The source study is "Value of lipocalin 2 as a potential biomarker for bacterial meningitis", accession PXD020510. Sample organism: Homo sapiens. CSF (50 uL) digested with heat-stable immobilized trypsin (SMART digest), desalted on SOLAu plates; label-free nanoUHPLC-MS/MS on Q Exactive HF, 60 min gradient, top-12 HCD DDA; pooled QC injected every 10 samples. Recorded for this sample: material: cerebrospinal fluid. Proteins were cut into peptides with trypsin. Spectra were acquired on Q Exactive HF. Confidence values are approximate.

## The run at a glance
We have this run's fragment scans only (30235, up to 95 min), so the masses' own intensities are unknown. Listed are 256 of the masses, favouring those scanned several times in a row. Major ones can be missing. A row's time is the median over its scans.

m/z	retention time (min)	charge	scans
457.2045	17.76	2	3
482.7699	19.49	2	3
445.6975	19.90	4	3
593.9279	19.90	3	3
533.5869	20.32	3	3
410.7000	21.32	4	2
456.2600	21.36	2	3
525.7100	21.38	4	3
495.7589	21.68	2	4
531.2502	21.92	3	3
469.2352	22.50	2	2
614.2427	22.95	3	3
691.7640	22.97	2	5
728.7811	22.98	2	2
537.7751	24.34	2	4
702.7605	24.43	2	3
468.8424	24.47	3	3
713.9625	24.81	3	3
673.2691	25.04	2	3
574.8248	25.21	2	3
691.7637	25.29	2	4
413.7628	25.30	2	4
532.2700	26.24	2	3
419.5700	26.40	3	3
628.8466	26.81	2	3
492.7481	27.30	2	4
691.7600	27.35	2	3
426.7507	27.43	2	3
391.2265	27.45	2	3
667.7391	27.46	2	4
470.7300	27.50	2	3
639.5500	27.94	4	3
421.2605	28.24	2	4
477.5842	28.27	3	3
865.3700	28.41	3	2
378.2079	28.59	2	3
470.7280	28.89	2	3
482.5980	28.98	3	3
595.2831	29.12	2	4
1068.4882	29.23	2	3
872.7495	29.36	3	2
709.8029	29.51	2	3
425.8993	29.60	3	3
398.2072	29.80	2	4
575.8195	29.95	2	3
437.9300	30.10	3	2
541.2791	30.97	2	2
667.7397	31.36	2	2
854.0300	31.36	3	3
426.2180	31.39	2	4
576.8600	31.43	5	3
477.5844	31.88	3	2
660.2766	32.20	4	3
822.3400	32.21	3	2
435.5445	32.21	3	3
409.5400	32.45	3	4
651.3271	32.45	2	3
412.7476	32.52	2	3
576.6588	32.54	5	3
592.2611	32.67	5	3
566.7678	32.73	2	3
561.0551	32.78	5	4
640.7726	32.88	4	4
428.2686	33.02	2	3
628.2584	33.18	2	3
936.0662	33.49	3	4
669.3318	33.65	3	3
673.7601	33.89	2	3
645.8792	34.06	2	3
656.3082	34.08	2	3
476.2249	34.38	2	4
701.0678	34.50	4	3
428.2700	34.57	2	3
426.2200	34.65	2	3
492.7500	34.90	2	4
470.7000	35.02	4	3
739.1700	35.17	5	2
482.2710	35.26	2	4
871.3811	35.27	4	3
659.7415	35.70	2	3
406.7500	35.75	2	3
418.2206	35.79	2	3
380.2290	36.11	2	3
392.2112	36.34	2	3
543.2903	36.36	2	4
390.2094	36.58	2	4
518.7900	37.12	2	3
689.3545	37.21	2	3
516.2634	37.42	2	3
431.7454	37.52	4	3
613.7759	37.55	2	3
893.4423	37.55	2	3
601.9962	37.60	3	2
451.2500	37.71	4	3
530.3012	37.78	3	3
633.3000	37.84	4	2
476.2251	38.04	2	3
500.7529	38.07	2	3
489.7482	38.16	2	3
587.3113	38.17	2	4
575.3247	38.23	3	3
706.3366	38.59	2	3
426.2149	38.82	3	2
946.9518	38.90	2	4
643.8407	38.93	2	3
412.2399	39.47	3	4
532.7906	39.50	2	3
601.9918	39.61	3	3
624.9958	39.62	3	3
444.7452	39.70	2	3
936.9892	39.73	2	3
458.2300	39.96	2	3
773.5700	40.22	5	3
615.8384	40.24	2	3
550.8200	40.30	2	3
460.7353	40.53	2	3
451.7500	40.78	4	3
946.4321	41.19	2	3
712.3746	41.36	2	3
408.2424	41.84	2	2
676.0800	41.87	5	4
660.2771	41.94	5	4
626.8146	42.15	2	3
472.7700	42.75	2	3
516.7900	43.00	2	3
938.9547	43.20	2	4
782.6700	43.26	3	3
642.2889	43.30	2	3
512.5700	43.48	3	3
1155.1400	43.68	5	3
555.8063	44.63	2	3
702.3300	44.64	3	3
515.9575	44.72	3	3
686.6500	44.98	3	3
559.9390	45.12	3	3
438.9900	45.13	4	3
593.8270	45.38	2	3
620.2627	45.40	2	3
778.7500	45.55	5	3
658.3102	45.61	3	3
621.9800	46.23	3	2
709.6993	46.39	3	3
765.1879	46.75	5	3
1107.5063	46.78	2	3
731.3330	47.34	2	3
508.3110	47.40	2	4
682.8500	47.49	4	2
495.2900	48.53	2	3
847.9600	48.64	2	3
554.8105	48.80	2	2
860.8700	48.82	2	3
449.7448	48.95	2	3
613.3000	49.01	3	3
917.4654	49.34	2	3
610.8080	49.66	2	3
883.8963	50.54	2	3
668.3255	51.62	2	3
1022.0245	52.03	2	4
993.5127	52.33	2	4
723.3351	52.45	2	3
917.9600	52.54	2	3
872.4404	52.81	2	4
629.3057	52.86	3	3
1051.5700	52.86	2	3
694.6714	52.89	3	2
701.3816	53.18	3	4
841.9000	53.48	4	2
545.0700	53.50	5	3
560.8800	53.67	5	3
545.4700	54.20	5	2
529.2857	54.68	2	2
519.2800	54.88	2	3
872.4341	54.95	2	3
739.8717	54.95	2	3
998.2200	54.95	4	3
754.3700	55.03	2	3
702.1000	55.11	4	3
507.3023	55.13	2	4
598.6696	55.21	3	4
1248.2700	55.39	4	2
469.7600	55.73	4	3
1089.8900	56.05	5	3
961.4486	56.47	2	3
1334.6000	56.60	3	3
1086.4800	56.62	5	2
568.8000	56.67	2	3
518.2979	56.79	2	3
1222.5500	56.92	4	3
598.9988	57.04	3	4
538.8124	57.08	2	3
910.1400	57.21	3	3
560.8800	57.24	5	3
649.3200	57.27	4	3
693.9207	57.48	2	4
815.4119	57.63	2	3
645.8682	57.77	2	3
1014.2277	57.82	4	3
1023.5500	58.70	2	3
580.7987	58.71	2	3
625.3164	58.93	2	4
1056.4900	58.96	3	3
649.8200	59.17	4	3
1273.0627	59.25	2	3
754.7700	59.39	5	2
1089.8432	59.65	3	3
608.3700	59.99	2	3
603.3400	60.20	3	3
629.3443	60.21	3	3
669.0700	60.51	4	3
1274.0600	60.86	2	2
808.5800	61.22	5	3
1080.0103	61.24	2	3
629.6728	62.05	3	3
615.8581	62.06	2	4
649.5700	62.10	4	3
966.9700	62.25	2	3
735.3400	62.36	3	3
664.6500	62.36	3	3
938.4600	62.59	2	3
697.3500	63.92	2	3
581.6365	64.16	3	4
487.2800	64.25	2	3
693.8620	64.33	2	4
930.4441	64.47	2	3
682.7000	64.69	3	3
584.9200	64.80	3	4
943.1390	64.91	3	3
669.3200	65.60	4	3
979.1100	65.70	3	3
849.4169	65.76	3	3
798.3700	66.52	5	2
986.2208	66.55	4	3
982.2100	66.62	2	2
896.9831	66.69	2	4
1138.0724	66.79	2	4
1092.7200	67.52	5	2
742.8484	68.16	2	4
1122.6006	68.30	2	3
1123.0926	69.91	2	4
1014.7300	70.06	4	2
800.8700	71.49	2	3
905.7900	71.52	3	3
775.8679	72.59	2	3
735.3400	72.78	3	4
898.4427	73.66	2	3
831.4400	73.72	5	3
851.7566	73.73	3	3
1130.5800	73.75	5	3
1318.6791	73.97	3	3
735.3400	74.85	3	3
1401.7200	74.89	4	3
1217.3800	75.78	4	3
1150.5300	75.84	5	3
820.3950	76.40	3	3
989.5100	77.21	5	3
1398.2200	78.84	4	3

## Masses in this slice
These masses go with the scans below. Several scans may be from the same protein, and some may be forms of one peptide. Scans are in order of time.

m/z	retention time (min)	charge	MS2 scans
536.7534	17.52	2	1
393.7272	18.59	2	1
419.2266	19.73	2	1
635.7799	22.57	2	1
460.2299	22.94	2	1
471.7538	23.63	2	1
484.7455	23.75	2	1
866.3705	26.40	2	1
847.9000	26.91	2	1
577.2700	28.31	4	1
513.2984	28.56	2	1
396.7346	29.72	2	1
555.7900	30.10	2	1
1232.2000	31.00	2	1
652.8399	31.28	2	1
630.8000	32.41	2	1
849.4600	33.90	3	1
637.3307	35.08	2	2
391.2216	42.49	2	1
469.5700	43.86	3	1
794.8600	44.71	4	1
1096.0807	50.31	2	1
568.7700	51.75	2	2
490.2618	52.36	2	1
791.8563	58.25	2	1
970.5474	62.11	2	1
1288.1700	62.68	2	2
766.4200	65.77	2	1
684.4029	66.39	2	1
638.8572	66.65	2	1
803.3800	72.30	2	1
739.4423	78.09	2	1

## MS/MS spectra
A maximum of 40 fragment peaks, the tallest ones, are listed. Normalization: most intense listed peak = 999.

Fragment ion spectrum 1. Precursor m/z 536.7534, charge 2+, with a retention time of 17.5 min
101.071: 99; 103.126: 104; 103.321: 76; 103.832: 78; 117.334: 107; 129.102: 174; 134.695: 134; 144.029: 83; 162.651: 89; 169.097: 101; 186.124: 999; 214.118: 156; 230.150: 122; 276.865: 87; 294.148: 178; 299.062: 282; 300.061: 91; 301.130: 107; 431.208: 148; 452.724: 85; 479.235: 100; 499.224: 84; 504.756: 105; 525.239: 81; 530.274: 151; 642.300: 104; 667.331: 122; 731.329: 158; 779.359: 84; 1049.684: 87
Assigned peaks:
m/z 294.148: y2
m/z 431.208: y3
m/z 731.329: y5
m/z 214.118: b2
m/z 479.235: b4
m/z 642.300: b5
m/z 779.359: b6
m/z 129.102: y1-18
m/z 230.150: y2-64
m/z 530.274: y4-64
m/z 667.331: y5-64
m/z 186.124: a2
m/z 504.756: precursor-64^2+
m/z 301.130: internal HY
m/z 101.071: imm Q
Leading candidate: NVQHYHM(+15.99)K
Conf.: 99%
From: Peptidoglycan recognition protein 1 (PGLYRP1, O75594)

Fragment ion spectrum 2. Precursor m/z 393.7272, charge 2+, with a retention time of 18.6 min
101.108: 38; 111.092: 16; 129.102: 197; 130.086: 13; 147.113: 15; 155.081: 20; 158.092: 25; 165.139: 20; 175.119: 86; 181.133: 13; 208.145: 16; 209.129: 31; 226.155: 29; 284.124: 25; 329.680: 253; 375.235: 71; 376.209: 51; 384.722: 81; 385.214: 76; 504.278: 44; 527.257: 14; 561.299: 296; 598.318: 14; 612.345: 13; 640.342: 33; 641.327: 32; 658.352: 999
Assigned peaks:
m/z 175.119: y1
m/z 375.235: y3
m/z 504.278: y4
m/z 561.299: y5
m/z 658.352: y6
m/z 329.680: y6^2+
m/z 226.155: b2
m/z 158.092: y1-17
m/z 640.342: y6-18
m/z 641.327: y6-17
m/z 208.145: b2-18
m/z 209.129: b2-17
m/z 101.108: a1
m/z 384.722: precursor-18^2+
m/z 385.214: precursor-17^2+
m/z 155.081: internal PG
m/z 284.124: internal PGE
Leading candidate: KPGESLR
Conf.: 99%
From: Immunoglobulin heavy variable 5-10-1 (IGHV5-10-1, A0A0J9YXX1)

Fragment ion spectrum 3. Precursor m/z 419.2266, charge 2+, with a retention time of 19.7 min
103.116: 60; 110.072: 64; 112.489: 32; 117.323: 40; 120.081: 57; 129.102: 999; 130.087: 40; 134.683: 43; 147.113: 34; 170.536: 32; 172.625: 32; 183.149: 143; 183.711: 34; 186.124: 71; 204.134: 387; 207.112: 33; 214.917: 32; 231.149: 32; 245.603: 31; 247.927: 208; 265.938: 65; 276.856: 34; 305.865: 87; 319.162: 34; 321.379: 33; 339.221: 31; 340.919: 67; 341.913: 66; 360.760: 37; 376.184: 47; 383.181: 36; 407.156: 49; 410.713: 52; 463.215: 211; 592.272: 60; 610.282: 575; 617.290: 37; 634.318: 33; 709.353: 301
Assigned peaks:
m/z 147.113: y1
m/z 204.134: y2
m/z 319.162: y3
m/z 376.184: y4
m/z 463.215: y5
m/z 610.282: y6
m/z 709.353: y7
m/z 634.318: b6
m/z 129.102: y1-18
m/z 130.087: y1-17
m/z 186.124: y2-18
m/z 592.272: y6-18
m/z 617.290: b6-17
m/z 410.713: precursor-17^2+
m/z 407.156: internal FSGD
m/z 120.081: imm F
Leading candidate: KVFSGDGK
Conf.: 99%
From: Complement component C7 (C7, P10643)

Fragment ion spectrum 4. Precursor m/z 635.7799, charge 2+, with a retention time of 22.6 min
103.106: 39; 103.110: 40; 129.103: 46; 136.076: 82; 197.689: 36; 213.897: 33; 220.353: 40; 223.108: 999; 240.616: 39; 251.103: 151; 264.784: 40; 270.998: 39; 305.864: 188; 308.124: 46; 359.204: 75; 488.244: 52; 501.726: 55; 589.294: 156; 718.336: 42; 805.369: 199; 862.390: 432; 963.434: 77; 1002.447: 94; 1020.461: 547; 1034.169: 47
Assigned peaks:
m/z 359.204: y3
m/z 488.244: y4
m/z 589.294: y5
m/z 718.336: y6
m/z 805.369: y7
m/z 862.390: y8
m/z 963.434: y9
m/z 1020.461: y10
m/z 251.103: b2
m/z 308.124: b3
m/z 1002.447: y10-18
m/z 501.726: y10-18^2+
m/z 223.108: a2
m/z 136.076: imm Y
Leading candidate: SYGTGSETESPR
Conf.: 99%
From: Fibrinogen alpha chain (FGA, P02671)

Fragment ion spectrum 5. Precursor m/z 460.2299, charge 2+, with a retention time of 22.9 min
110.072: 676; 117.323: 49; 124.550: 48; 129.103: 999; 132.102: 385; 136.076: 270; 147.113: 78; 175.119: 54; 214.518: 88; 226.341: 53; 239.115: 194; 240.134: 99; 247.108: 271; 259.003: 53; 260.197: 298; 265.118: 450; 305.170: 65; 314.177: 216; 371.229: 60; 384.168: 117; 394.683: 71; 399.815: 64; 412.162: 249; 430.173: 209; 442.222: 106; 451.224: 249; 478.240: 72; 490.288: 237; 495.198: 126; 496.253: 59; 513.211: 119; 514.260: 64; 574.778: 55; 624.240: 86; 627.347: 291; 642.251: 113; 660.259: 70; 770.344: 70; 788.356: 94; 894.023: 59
Assigned peaks:
m/z 132.102: y1
m/z 260.197: y2
m/z 490.288: y4
m/z 627.347: y5
m/z 314.177: y5^2+
m/z 430.173: b3
m/z 660.259: b5
m/z 788.356: b6
m/z 394.683: b6^2+
m/z 371.229: y3-18
m/z 305.170: y5-18^2+
m/z 412.162: b3-18
m/z 513.211: b4-18
m/z 642.251: b5-18
m/z 770.344: b6-18
m/z 265.118: a2
m/z 451.224: precursor-18^2+
m/z 239.115: internal HT
m/z 496.253: internal HTEK
m/z 110.072: imm H
m/z 136.076: imm Y
Leading candidate: EYHTEKL
Conf.: 90%
From: Fibrinogen alpha chain (FGA, P02671)

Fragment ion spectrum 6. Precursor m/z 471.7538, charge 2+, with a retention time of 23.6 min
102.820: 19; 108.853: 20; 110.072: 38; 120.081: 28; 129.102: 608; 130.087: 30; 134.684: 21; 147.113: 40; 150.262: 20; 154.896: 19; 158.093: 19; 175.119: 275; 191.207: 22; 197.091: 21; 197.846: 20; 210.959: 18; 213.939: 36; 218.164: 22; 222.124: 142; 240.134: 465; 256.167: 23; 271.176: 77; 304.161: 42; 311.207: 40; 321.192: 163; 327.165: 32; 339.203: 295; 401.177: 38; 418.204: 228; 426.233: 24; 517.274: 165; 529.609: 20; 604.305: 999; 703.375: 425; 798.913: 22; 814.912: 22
Assigned peaks:
m/z 175.119: y1
m/z 304.161: y2
m/z 418.204: y3
m/z 517.274: y4
m/z 604.305: y5
m/z 703.375: y6
m/z 240.134: b2
m/z 339.203: b3
m/z 426.233: b4
m/z 158.093: y1-17
m/z 401.177: y3-17
m/z 222.124: b2-18
m/z 321.192: b3-18
m/z 311.207: a3
Leading candidate: (-17.03)-QKVSVNER
Conf.: 99%
From: Haptoglobin (HP, P00738)

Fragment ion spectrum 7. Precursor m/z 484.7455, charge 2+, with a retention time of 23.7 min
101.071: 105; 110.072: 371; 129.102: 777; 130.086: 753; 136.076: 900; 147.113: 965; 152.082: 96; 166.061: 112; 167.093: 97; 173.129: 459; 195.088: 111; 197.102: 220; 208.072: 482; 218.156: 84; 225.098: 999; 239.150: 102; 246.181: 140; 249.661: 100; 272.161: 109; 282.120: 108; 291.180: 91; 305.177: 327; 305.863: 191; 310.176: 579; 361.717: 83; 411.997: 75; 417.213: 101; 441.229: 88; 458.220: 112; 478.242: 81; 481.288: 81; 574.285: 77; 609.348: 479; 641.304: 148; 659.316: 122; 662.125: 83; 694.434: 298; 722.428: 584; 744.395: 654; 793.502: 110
Assigned peaks:
m/z 147.113: y1
m/z 310.176: y2
m/z 574.285: y4
m/z 744.395: y6
m/z 441.229: y7^2+
m/z 225.098: b2
m/z 282.120: b3
m/z 659.316: b6
m/z 129.102: y1-18
m/z 130.086: y1-17
m/z 478.242: b5-18
m/z 641.304: b6-18
m/z 197.102: a2
m/z 167.093: internal HG-28
m/z 195.088: internal HG
m/z 272.161: internal GIT
m/z 110.072: imm H
m/z 136.076: imm Y
Leading candidate: SHGITYYK
Conf.: 99%
From: Ceruloplasmin (CP, P00450)

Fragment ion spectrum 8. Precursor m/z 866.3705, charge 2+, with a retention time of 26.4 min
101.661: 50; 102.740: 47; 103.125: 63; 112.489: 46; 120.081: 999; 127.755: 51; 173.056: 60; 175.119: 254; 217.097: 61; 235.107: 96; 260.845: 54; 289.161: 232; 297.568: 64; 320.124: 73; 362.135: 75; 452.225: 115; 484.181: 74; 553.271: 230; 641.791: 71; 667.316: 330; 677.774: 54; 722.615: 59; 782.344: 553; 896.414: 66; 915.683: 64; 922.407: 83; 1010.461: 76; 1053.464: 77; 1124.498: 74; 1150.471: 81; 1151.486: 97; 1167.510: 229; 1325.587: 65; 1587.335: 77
Assigned peaks:
m/z 175.119: y1
m/z 289.161: y2
m/z 452.225: y3
m/z 553.271: y4
m/z 667.316: y5
m/z 782.344: y6
m/z 1053.464: y8
m/z 1167.510: y9
m/z 1325.587: y11
m/z 173.056: b2
m/z 320.124: b3
m/z 922.407: y7-17
m/z 217.097: internal FS-18
m/z 235.107: internal FS
m/z 120.081: imm F
Leading candidate: GDFSSANNR(+0.98)DNTYNR
Conf.: 90%
Next best: GDFSSANN(+0.98)RDNTYNR - 5%
Too few site-determining ions to place the modification firmly.
From: Fibrinogen alpha chain (FGA, P02671)

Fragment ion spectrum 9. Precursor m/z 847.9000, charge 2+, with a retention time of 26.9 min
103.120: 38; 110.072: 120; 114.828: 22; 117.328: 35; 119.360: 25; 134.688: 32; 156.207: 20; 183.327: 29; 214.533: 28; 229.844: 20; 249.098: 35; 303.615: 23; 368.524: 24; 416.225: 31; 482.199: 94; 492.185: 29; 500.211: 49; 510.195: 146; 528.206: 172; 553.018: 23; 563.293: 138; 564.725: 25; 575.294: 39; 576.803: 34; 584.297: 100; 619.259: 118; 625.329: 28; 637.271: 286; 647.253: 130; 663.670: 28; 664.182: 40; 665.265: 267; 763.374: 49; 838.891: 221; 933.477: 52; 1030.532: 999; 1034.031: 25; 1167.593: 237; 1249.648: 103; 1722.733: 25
Assigned peaks:
m/z 416.225: y4
m/z 563.293: y5
m/z 763.374: y7
m/z 933.477: y9
m/z 1030.532: y10
m/z 1167.593: y11
m/z 584.297: y11^2+
m/z 528.206: b5
m/z 665.265: b6
m/z 575.294: y11-18^2+
m/z 510.195: b5-18
m/z 647.253: b6-18
m/z 500.211: a5
m/z 637.271: a6
m/z 838.891: precursor-18^2+
m/z 110.072: imm H
Leading candidate: ESSSHHPGIAEFPSRG
Conf.: 90%
From: Fibrinogen alpha chain (FGA, P02671)

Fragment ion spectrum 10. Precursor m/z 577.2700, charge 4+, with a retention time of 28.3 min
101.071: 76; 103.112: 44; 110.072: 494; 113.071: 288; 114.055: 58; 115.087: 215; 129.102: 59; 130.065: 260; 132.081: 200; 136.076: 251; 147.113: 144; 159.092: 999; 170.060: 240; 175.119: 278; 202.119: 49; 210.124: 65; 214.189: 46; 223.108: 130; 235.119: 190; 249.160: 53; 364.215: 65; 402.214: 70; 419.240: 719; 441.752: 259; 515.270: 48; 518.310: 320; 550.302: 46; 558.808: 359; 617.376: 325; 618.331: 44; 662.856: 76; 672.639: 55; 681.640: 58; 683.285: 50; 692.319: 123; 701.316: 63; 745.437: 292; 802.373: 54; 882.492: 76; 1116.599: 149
Assigned peaks:
m/z 175.119: y1
m/z 419.240: y3
m/z 210.124: y3^2+
m/z 518.310: y4
m/z 617.376: y5
m/z 745.437: y6
m/z 882.492: y7
m/z 441.752: y7^2+
m/z 1116.599: y9
m/z 558.808: y9^2+
m/z 662.856: y11^2+
m/z 402.214: y3-17
m/z 235.119: internal HP
m/z 101.071: imm Q
m/z 110.072: imm H
m/z 159.092: imm W
Leading candidate: WCGGSRSGSCAHPHHQVVPFR as its M+1 isotope
Conf.: 90%
From: Amyloid beta precursor like protein 1 (APLP1, P51693)

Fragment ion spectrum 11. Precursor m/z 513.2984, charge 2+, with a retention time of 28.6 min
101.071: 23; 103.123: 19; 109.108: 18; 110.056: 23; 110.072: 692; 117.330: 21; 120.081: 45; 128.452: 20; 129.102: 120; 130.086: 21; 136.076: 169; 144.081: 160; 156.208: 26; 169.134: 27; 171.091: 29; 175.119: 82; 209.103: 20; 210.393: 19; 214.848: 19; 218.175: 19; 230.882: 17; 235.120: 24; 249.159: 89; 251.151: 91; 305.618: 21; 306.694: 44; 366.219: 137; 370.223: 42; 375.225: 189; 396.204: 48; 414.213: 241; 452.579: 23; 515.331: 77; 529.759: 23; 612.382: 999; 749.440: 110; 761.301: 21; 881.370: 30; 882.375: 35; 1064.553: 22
Assigned peaks:
m/z 175.119: y1
m/z 515.331: y4
m/z 612.382: y5
m/z 306.694: y5^2+
m/z 749.440: y6
m/z 375.225: y6^2+
m/z 414.213: b3
m/z 396.204: b3-18
m/z 249.159: a2
m/z 235.120: internal HP
m/z 251.151: internal LH
m/z 101.071: imm Q
m/z 110.072: imm H
m/z 136.076: imm Y
Leading candidate: YLHPVLQR
Conf.: 95%
From: Beta-1,4-galactosyltransferase 1 (B4GALT1, P15291)

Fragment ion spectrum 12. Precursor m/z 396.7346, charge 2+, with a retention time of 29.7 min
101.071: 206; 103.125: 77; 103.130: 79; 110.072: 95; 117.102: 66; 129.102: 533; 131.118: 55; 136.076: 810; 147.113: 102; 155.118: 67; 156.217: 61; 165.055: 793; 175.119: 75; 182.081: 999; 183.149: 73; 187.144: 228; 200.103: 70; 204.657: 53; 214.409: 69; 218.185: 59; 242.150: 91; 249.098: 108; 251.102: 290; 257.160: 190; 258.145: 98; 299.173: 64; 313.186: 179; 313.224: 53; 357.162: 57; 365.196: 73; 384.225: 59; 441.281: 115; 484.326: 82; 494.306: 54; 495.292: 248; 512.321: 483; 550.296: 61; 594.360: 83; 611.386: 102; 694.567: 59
Assigned peaks:
m/z 182.081: y1
m/z 313.224: b3
m/z 441.281: b4
m/z 512.321: b5
m/z 611.386: b6
m/z 494.306: b5-18
m/z 495.292: b5-17
m/z 594.360: b6-17
m/z 484.326: a5
m/z 200.103: internal QA
m/z 242.150: internal LQ
m/z 299.173: internal QAV
m/z 313.186: internal ALQ
m/z 384.225: internal ALQA
m/z 101.071: imm Q
m/z 136.076: imm Y
Leading candidate: KALQAVY
Conf.: 95%
From: Complement factor B (CFB, P00751)

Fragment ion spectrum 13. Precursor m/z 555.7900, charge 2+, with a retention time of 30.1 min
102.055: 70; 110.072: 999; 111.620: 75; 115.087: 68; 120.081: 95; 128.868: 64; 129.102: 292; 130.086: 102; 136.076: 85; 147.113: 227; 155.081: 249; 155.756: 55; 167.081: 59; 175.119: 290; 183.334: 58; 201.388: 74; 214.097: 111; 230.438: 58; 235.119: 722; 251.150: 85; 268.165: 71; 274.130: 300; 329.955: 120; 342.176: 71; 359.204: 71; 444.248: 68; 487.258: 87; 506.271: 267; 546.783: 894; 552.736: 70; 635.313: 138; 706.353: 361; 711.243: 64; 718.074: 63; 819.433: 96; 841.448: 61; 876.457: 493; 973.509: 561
Assigned peaks:
m/z 175.119: y1
m/z 359.204: y3
m/z 506.271: y4
m/z 635.313: y5
m/z 706.353: y6
m/z 819.433: y7
m/z 876.457: y8
m/z 973.509: y9
m/z 487.258: y9^2+
m/z 235.119: b2
m/z 342.176: y3-17
m/z 274.130: b3-18
m/z 546.783: precursor-18^2+
m/z 155.081: internal PG
m/z 268.165: internal PGI
m/z 102.055: imm E
m/z 110.072: imm H
m/z 120.081: imm F
Leading candidate: HPGIAEFPSR
Conf.: 99%
From: Fibrinogen alpha chain (FGA, P02671)

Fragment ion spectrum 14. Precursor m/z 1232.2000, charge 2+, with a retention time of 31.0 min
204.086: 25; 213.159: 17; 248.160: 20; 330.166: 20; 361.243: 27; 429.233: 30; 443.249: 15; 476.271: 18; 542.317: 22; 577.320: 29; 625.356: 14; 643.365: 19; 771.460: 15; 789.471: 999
Assigned peaks: no assignments
Leading candidate: no confident match

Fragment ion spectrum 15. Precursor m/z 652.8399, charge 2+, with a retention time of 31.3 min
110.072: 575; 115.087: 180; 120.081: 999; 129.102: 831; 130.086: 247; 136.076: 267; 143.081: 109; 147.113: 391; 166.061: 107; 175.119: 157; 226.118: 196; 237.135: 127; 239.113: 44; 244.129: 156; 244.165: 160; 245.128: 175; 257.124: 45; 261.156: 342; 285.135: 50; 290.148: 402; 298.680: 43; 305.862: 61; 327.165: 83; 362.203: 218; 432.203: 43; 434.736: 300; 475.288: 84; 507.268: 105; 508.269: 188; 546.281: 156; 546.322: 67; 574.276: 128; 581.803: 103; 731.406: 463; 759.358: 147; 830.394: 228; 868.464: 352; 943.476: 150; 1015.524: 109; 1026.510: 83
Assigned peaks:
m/z 147.113: y1
m/z 261.156: y2
m/z 362.203: y3
m/z 475.288: y4
m/z 546.322: y5
m/z 731.406: y7
m/z 868.464: y8
m/z 434.736: y8^2+
m/z 1015.524: y9
m/z 508.269: y9^2+
m/z 581.803: y10^2+
m/z 143.081: b2
m/z 290.148: b3
m/z 574.276: b5
m/z 759.358: b7
m/z 830.394: b8
m/z 943.476: b9
m/z 129.102: y1-18
m/z 130.086: y1-17
m/z 244.129: y2-17
m/z 1026.510: b10-18
m/z 115.087: a2
m/z 546.281: a5
m/z 257.124: internal GQA
m/z 285.135: internal FH
m/z 432.203: internal FFH
m/z 110.072: imm H
m/z 120.081: imm F
Leading candidate: AAFFHGQALTNK
Conf.: 99%
From: Ceruloplasmin (CP, P00450)

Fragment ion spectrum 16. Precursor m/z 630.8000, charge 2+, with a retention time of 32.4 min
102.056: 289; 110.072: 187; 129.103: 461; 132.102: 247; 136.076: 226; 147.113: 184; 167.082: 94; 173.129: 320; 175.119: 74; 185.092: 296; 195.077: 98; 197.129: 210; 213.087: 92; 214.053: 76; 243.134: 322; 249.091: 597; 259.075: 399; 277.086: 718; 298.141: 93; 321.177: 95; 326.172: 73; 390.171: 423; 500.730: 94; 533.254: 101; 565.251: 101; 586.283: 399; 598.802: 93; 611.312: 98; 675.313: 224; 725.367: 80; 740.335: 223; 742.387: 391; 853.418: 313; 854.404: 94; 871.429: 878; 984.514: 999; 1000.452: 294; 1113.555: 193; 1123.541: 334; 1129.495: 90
Assigned peaks:
m/z 132.102: y1
m/z 586.283: y6
m/z 742.387: y7
m/z 871.429: y8
m/z 984.514: y9
m/z 1113.555: y10
m/z 277.086: b2
m/z 390.171: b3
m/z 675.313: b5
m/z 1000.452: b9
m/z 500.730: b9^2+
m/z 1129.495: b10
m/z 565.251: b10^2+
m/z 243.134: y2-18
m/z 853.418: y8-18
m/z 854.404: y8-17
m/z 213.087: b2-64
m/z 259.075: b2-18
m/z 326.172: b3-64
m/z 611.312: b5-64
m/z 249.091: a2
m/z 598.802: precursor-64^2+
m/z 102.056: imm E
Leading candidate: M(+15.99)ELERPGGNEI
Conf.: 99%
From: Fibrinogen alpha chain (FGA, P02671)

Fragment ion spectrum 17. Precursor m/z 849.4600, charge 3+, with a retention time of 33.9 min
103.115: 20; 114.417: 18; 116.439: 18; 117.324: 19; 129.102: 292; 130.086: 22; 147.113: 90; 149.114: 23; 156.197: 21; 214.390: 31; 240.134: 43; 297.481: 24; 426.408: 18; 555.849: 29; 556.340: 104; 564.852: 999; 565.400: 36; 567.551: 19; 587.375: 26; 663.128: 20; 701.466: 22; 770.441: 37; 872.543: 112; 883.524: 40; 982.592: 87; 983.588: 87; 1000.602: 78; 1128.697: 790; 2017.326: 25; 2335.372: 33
Assigned peaks: no assignments
Leading candidate: not identified

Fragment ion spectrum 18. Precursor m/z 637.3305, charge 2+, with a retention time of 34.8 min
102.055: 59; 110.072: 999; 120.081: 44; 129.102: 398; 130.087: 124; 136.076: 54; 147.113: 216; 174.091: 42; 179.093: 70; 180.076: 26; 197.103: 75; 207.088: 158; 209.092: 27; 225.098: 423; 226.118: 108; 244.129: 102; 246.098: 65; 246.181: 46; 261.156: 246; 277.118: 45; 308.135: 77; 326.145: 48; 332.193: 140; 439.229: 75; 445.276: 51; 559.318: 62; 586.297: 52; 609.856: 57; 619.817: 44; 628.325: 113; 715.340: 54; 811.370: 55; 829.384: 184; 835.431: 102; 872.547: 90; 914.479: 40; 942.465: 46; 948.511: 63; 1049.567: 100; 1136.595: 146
Assigned peaks:
m/z 147.113: y1
m/z 261.156: y2
m/z 332.193: y3
m/z 445.276: y4
m/z 559.318: y5
m/z 835.431: y7
m/z 948.511: y8
m/z 1049.567: y9
m/z 1136.595: y10
m/z 225.098: b2
m/z 326.145: b3
m/z 439.229: b4
m/z 586.297: b5
m/z 715.340: b6
m/z 829.384: b7
m/z 942.465: b8
m/z 129.102: y1-18
m/z 130.087: y1-17
m/z 244.129: y2-17
m/z 207.088: b2-18
m/z 308.135: b3-18
m/z 811.370: b7-18
m/z 197.103: a2
m/z 628.325: precursor-18^2+
m/z 277.118: internal FE
m/z 102.055: imm E
m/z 110.072: imm H
m/z 120.081: imm F
Leading candidate: HSTIFENLANK
Conf.: 99%
From: Serotransferrin (TF, P02787)

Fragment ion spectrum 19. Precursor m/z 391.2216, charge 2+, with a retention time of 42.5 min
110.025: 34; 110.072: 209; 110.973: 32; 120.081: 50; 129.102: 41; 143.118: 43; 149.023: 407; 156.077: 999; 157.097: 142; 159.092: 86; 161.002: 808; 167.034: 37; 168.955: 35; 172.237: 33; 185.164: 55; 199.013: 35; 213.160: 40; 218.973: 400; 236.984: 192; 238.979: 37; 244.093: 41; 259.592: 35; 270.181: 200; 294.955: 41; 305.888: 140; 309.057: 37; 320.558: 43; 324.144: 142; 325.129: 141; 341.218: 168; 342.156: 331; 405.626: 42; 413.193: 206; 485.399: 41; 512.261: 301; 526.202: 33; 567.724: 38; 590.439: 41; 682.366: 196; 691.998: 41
Assigned peaks:
m/z 156.077: y1
m/z 342.156: y2
m/z 413.193: y3
m/z 512.261: y4
m/z 682.366: y6
m/z 157.097: b2
m/z 270.181: b3
m/z 324.144: y2-18
m/z 129.102: a2
m/z 185.164: internal IV-28
m/z 213.160: internal IV
m/z 341.218: internal GIVA
m/z 110.072: imm H
m/z 159.092: imm W
Leading candidate: VGIVAWH
Conf.: 99%
From: Coronin-1A (CORO1A, P31146) (or a close relative)

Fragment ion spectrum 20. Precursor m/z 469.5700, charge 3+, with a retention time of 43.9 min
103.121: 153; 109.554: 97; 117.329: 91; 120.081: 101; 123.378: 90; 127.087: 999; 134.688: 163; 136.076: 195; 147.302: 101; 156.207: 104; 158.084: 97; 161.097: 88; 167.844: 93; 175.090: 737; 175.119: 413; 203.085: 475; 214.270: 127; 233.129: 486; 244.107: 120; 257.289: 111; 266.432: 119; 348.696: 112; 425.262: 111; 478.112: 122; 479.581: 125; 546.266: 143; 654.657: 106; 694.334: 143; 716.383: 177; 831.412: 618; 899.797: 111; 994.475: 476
Assigned peaks:
m/z 175.119: y1
m/z 425.262: y3
m/z 716.383: y5
m/z 831.412: y6
m/z 994.475: y7
m/z 546.266: y8^2+
m/z 203.085: b2
m/z 175.090: a2
m/z 136.076: imm Y
Leading candidate: AMLPYDQYLHR
Conf.: 99%
From: Glucose-6-phosphate isomerase (GPI, P06744)

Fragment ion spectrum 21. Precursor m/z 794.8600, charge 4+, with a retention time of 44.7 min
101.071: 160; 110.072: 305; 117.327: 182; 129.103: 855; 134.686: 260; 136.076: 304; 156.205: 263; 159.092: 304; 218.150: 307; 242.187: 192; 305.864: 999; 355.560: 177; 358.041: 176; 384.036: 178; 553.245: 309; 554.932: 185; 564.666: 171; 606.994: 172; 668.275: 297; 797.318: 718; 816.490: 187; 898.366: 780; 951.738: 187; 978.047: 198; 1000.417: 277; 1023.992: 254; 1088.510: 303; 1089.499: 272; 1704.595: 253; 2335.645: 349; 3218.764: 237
Assigned peaks:
m/z 218.150: y2
m/z 553.245: y4
m/z 668.275: y5
m/z 797.318: y6
m/z 898.366: y7
m/z 242.187: b2
m/z 129.103: y1-18
m/z 159.092: imm W
Leading candidate: LKCDEWSVNSVGKIECVSAETTEDC[+119.0041]IAK
Conf.: 40%
From: Serotransferrin (TF, P02787), if the peptide is right

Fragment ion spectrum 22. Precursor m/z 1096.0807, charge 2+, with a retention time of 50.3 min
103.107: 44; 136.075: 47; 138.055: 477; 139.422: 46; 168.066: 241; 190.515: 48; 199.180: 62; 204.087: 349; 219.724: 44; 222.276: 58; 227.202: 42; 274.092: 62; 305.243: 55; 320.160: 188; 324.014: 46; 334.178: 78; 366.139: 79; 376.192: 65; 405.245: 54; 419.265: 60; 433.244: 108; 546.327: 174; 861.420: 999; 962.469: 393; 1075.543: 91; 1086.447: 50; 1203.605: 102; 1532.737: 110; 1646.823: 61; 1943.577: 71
Assigned peaks:
m/z 376.192: y3
m/z 861.420: y8
m/z 962.469: y9
m/z 1075.543: y10
m/z 1203.605: y11
m/z 1532.737: y14
m/z 546.327: b5
m/z 199.180: a2
m/z 320.160: internal GYV
m/z 433.244: internal IGYV
m/z 136.075: imm Y
Leading candidate: IIGYVISNQQITPGPAYSNR
Conf.: 90%
From: Cell adhesion molecule CEACAM8 (CEACAM8, P31997)

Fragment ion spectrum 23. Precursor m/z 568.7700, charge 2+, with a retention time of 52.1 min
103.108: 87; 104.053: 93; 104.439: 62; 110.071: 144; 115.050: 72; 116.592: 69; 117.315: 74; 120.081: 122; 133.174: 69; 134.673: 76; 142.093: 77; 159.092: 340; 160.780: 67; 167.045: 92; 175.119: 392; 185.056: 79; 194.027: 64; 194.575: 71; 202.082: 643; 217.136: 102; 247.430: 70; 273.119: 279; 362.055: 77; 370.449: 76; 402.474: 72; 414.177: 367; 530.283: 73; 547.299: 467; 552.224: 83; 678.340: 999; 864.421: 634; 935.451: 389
Assigned peaks:
m/z 175.119: y1
m/z 547.299: y4
m/z 678.340: y5
m/z 864.421: y6
m/z 935.451: y7
m/z 202.082: b2
m/z 273.119: b3
m/z 185.056: b2-17
m/z 104.053: imm M
m/z 159.092: imm W
Leading candidate: SNAWMSWVR
Conf.: 99%
From: Immunoglobulin heavy variable 3-15 (IGHV3-15, A0A0B4J1V0)

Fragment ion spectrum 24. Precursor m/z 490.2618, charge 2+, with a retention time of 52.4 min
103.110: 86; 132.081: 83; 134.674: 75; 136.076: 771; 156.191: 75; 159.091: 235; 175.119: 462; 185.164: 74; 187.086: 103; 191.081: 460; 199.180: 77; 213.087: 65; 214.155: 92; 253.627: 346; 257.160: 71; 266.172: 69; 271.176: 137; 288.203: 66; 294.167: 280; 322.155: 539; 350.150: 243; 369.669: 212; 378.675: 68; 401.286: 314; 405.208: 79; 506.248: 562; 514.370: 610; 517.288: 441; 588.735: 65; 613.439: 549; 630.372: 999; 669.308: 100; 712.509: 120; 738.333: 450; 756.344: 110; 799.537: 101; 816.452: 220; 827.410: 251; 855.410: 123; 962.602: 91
Assigned peaks:
m/z 175.119: y1
m/z 288.203: y2
m/z 630.372: y5
m/z 350.150: b2
m/z 506.248: b3
m/z 271.176: y2-17
m/z 322.155: a2
m/z 136.076: imm Y
m/z 159.091: imm W
Leading candidate: WYREGLR
Conf.: 80%
From: DNA-directed DNA/RNA polymerase mu (POLM, Q9NP87), if the peptide is right
Another precursor seems to contribute: RHPDYSVVLLLR/3 at m/z 489.95, with b2 294.167, y3 401.286, y4 514.370, y5 613.439, b5 669.308, y6 712.509, b6 756.344, y7 799.537, b7 855.410, y8 962.602

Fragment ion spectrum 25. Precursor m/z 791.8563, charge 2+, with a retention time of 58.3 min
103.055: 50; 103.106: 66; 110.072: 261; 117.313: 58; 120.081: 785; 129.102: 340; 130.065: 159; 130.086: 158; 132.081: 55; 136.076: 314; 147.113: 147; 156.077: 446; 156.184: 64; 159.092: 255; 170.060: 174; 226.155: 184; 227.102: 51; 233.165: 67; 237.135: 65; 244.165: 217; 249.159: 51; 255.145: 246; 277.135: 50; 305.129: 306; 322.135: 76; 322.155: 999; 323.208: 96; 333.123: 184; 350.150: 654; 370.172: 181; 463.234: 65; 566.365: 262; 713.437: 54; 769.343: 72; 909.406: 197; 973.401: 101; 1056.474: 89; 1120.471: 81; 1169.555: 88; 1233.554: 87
Assigned peaks:
m/z 156.077: y1
m/z 255.145: y2
m/z 370.172: y3
m/z 769.343: y7
m/z 973.401: y9
m/z 1120.471: y10
m/z 1233.554: y11
m/z 350.150: b2
m/z 463.234: b3
m/z 237.135: y2-18
m/z 909.406: y9-64
m/z 1056.474: y10-64
m/z 1169.555: y11-64
m/z 322.155: a2
m/z 110.072: imm H
m/z 120.081: imm F
m/z 136.076: imm Y
m/z 159.092: imm W
Leading candidate: WYLFGM(+15.99)GNEVDVH
Conf.: 99%
From: Ceruloplasmin (CP, P00450)

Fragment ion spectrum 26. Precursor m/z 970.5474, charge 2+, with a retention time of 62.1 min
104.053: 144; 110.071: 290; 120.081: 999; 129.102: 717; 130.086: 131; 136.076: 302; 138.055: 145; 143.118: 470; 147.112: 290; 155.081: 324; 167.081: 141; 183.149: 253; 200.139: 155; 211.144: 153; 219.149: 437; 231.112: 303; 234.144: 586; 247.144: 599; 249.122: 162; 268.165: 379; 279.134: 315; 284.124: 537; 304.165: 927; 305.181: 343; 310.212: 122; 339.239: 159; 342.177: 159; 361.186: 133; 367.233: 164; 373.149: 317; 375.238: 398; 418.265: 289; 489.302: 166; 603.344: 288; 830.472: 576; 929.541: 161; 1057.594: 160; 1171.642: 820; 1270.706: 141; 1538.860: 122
Assigned peaks:
m/z 147.112: y1
m/z 234.144: y2
m/z 305.181: y3
m/z 418.265: y4
m/z 489.302: y5
m/z 603.344: y6
m/z 830.472: y8
m/z 929.541: y9
m/z 1057.594: y10
m/z 1171.642: y11
m/z 1270.706: y12
m/z 247.144: b2
m/z 304.165: b3
m/z 129.102: y1-18
m/z 130.086: y1-17
m/z 219.149: a2
m/z 155.081: internal GP
m/z 183.149: internal PL-28
m/z 211.144: internal PL
m/z 268.165: internal GPL
m/z 310.212: internal PLV
m/z 342.177: internal VNQ
m/z 361.186: internal FGVG
m/z 367.233: internal VGPL
m/z 120.081: imm F
Leading candidate: VFGVGPLVNQVNINALASK
Conf.: 99%
From: Complement factor B (CFB, P00751)

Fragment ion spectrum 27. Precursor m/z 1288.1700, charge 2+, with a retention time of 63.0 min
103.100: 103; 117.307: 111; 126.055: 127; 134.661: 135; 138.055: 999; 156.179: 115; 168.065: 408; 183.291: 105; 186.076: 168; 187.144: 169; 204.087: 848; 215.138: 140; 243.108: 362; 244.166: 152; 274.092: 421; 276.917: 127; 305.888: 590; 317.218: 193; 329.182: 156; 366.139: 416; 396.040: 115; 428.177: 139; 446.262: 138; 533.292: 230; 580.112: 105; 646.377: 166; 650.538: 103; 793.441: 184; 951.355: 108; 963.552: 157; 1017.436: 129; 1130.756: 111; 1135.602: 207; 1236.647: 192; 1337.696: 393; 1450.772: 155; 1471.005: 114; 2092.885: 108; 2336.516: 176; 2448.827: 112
Assigned peaks: no assignments
Leading candidate: unknown

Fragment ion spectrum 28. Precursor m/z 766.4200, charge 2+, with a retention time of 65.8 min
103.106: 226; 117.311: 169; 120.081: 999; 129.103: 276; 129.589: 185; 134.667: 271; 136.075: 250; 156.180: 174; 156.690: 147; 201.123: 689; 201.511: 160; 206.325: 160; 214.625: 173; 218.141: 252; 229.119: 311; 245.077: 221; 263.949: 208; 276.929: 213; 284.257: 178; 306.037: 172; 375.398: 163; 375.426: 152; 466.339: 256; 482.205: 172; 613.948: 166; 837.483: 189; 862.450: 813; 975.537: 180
Assigned peaks:
m/z 482.205: y3
m/z 862.450: y7
m/z 975.537: y8
m/z 229.119: b2
m/z 129.103: y1-18
m/z 201.123: a2
Leading candidate: DIASGLIGPLIIC[+119.0041]K
Conf.: 40%
From: Ceruloplasmin (CP, P00450), if the peptide is right

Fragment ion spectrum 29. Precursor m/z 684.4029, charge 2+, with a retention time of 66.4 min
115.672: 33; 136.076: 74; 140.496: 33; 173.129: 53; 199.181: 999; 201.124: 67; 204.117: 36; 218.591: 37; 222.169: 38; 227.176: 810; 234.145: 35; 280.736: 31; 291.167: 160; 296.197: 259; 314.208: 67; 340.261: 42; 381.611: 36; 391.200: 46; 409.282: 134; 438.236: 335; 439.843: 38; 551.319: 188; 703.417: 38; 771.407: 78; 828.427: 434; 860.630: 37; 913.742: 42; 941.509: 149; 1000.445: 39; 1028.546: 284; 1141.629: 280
Assigned peaks:
m/z 234.145: y2
m/z 291.167: y3
m/z 438.236: y4
m/z 551.319: y5
m/z 771.407: y7
m/z 828.427: y8
m/z 941.509: y9
m/z 1028.546: y10
m/z 1141.629: y11
m/z 227.176: b2
m/z 340.261: b3
m/z 409.282: b4-18
m/z 199.181: a2
m/z 173.129: internal LS-28
m/z 201.124: internal LS
m/z 296.197: internal LLS-18
m/z 314.208: internal LLS
m/z 391.200: internal IGGY
m/z 136.076: imm Y
Leading candidate: ILLSIGGYLFGSK
Conf.: 99%
From: Chitinase-3-like protein 2 (CHI3L2, Q15782)

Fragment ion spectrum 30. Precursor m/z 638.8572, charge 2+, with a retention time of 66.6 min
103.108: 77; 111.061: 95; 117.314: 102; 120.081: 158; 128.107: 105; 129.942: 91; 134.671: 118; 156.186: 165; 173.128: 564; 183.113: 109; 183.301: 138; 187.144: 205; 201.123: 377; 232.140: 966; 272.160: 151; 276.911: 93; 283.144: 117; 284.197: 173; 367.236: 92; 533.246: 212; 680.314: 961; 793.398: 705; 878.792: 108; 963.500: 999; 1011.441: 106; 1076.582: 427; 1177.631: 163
Assigned peaks:
m/z 232.140: y2
m/z 533.246: y4
m/z 680.314: y5
m/z 793.398: y6
m/z 963.500: y8
m/z 1076.582: y9
m/z 1177.631: y10
m/z 201.123: b2
m/z 183.113: b2-18
m/z 173.128: a2
m/z 272.160: internal TIG
m/z 284.197: internal IGL
m/z 120.081: imm F
Leading candidate: VTIGLLFWDGR
Conf.: 99%
From: Inter-alpha-trypsin inhibitor heavy chain H4 (ITIH4, Q14624)

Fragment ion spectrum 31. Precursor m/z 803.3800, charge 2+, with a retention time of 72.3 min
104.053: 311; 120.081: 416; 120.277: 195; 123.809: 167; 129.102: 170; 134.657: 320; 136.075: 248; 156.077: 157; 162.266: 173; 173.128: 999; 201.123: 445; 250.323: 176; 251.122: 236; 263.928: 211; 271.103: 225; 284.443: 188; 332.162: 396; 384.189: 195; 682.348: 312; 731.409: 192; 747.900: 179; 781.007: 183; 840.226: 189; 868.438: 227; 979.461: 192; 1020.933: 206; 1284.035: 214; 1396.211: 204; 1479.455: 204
Assigned peaks:
m/z 156.077: y1
m/z 271.103: y2
m/z 384.189: y3
m/z 682.348: y6
m/z 868.438: y7
m/z 201.123: b2
m/z 332.162: b3
m/z 979.461: y8-17
m/z 173.128: a2
m/z 104.053: imm M
m/z 120.081: imm F
Leading candidate: SLMFMQWGQLLDH
Conf.: 99%
From: Myeloperoxidase (MPO, P05164)

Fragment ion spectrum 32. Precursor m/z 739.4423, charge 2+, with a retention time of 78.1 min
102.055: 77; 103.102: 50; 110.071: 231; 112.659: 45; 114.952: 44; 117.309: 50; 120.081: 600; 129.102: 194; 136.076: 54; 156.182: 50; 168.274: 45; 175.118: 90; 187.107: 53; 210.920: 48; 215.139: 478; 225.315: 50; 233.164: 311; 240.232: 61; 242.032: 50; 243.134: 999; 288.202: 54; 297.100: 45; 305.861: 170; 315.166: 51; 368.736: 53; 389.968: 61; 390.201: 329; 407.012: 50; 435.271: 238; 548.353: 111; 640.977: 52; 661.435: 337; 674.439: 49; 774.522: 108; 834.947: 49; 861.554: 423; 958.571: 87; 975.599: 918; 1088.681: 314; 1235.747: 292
Assigned peaks:
m/z 175.118: y1
m/z 288.202: y2
m/z 435.271: y3
m/z 548.353: y4
m/z 661.435: y5
m/z 774.522: y6
m/z 861.554: y7
m/z 975.599: y8
m/z 1088.681: y9
m/z 1235.747: y10
m/z 243.134: b2
m/z 390.201: b3
m/z 958.571: y8-17
m/z 215.139: a2
m/z 315.166: internal INS
m/z 102.055: imm E
m/z 120.081: imm F
Leading candidate: LEFINSIILFLR
Conf.: 99%
From: Chitinase-3-like protein 2 (CHI3L2, Q15782)

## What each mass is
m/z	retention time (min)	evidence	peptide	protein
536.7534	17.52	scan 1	NVQHYHM(+15.99)K	PGLYRP1
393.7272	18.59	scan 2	KPGESLR	IGHV5-10-1
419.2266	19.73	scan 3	KVFSGDGK	C7
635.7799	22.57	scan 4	SYGTGSETESPR	FGA
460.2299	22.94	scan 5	EYHTEKL	FGA
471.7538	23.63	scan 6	(-17.03)-QKVSVNER	HP
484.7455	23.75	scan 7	SHGITYYK	CP
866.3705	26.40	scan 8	GDFSSANNR(+0.98)DNTYNR (site uncertain)	FGA
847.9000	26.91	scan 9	ESSSHHPGIAEFPSRG	FGA
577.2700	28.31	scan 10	WCGGSRSGSCAHPHHQVVPFR as its M+1 isotope	APLP1
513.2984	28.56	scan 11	YLHPVLQR	B4GALT1
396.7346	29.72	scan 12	KALQAVY	CFB
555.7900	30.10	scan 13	HPGIAEFPSR	FGA
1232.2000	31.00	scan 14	unknown	-
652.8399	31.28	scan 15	AAFFHGQALTNK	CP
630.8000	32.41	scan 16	M(+15.99)ELERPGGNEI	FGA
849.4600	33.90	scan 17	unknown	-
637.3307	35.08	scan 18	HSTIFENLANK	TF
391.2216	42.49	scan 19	VGIVAWH	CORO1A (or a close relative)
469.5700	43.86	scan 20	AMLPYDQYLHR	GPI
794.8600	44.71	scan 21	LKCDEWSVNSVGKIECVSAETTEDC[+119.0041]IAK (only a guess)	TF, if the peptide is right
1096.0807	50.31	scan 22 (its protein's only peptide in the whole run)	IIGYVISNQQITPGPAYSNR	CEACAM8 (rests on one peptide)
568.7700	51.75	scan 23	SNAWMSWVR	IGHV3-15
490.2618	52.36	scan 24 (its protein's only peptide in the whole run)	WYREGLR (uncertain)	POLM, if the peptide is right (rests on one peptide)
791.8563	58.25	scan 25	WYLFGM(+15.99)GNEVDVH	CP
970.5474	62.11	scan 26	VFGVGPLVNQVNINALASK	CFB
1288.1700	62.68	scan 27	unknown	-
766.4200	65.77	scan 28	DIASGLIGPLIIC[+119.0041]K (only a guess)	CP, if the peptide is right
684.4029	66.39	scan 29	ILLSIGGYLFGSK	CHI3L2
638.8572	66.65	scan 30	VTIGLLFWDGR	ITIH4
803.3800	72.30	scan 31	SLMFMQWGQLLDH	MPO
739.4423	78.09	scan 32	LEFINSIILFLR	CHI3L2

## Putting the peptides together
- Scans 4, 5, 8, 9, 13 and 16: 6 peptides of Fibrinogen alpha chain (FGA, P02671). These scans cover residues 115-129, 259-269, 276-287, 427-433 and 559-574 of its 866 residues.
- Scans 7, 15 and 25: 3 peptides of Ceruloplasmin (CP, P00450). These scans cover residues 121-128 and 283-307 of its 1065 residues. Scan 28 may belong here too.
- Scans 12 and 26: 2 peptides of Complement factor B (CFB, P00751). These scans cover residues 357-363 and 427-445 of its 764 residues.
- Scans 29 and 32: 2 peptides of Chitinase-3-like protein 2 (CHI3L2, Q15782). These scans cover residues 97-109 and 122-133 of its 390 residues.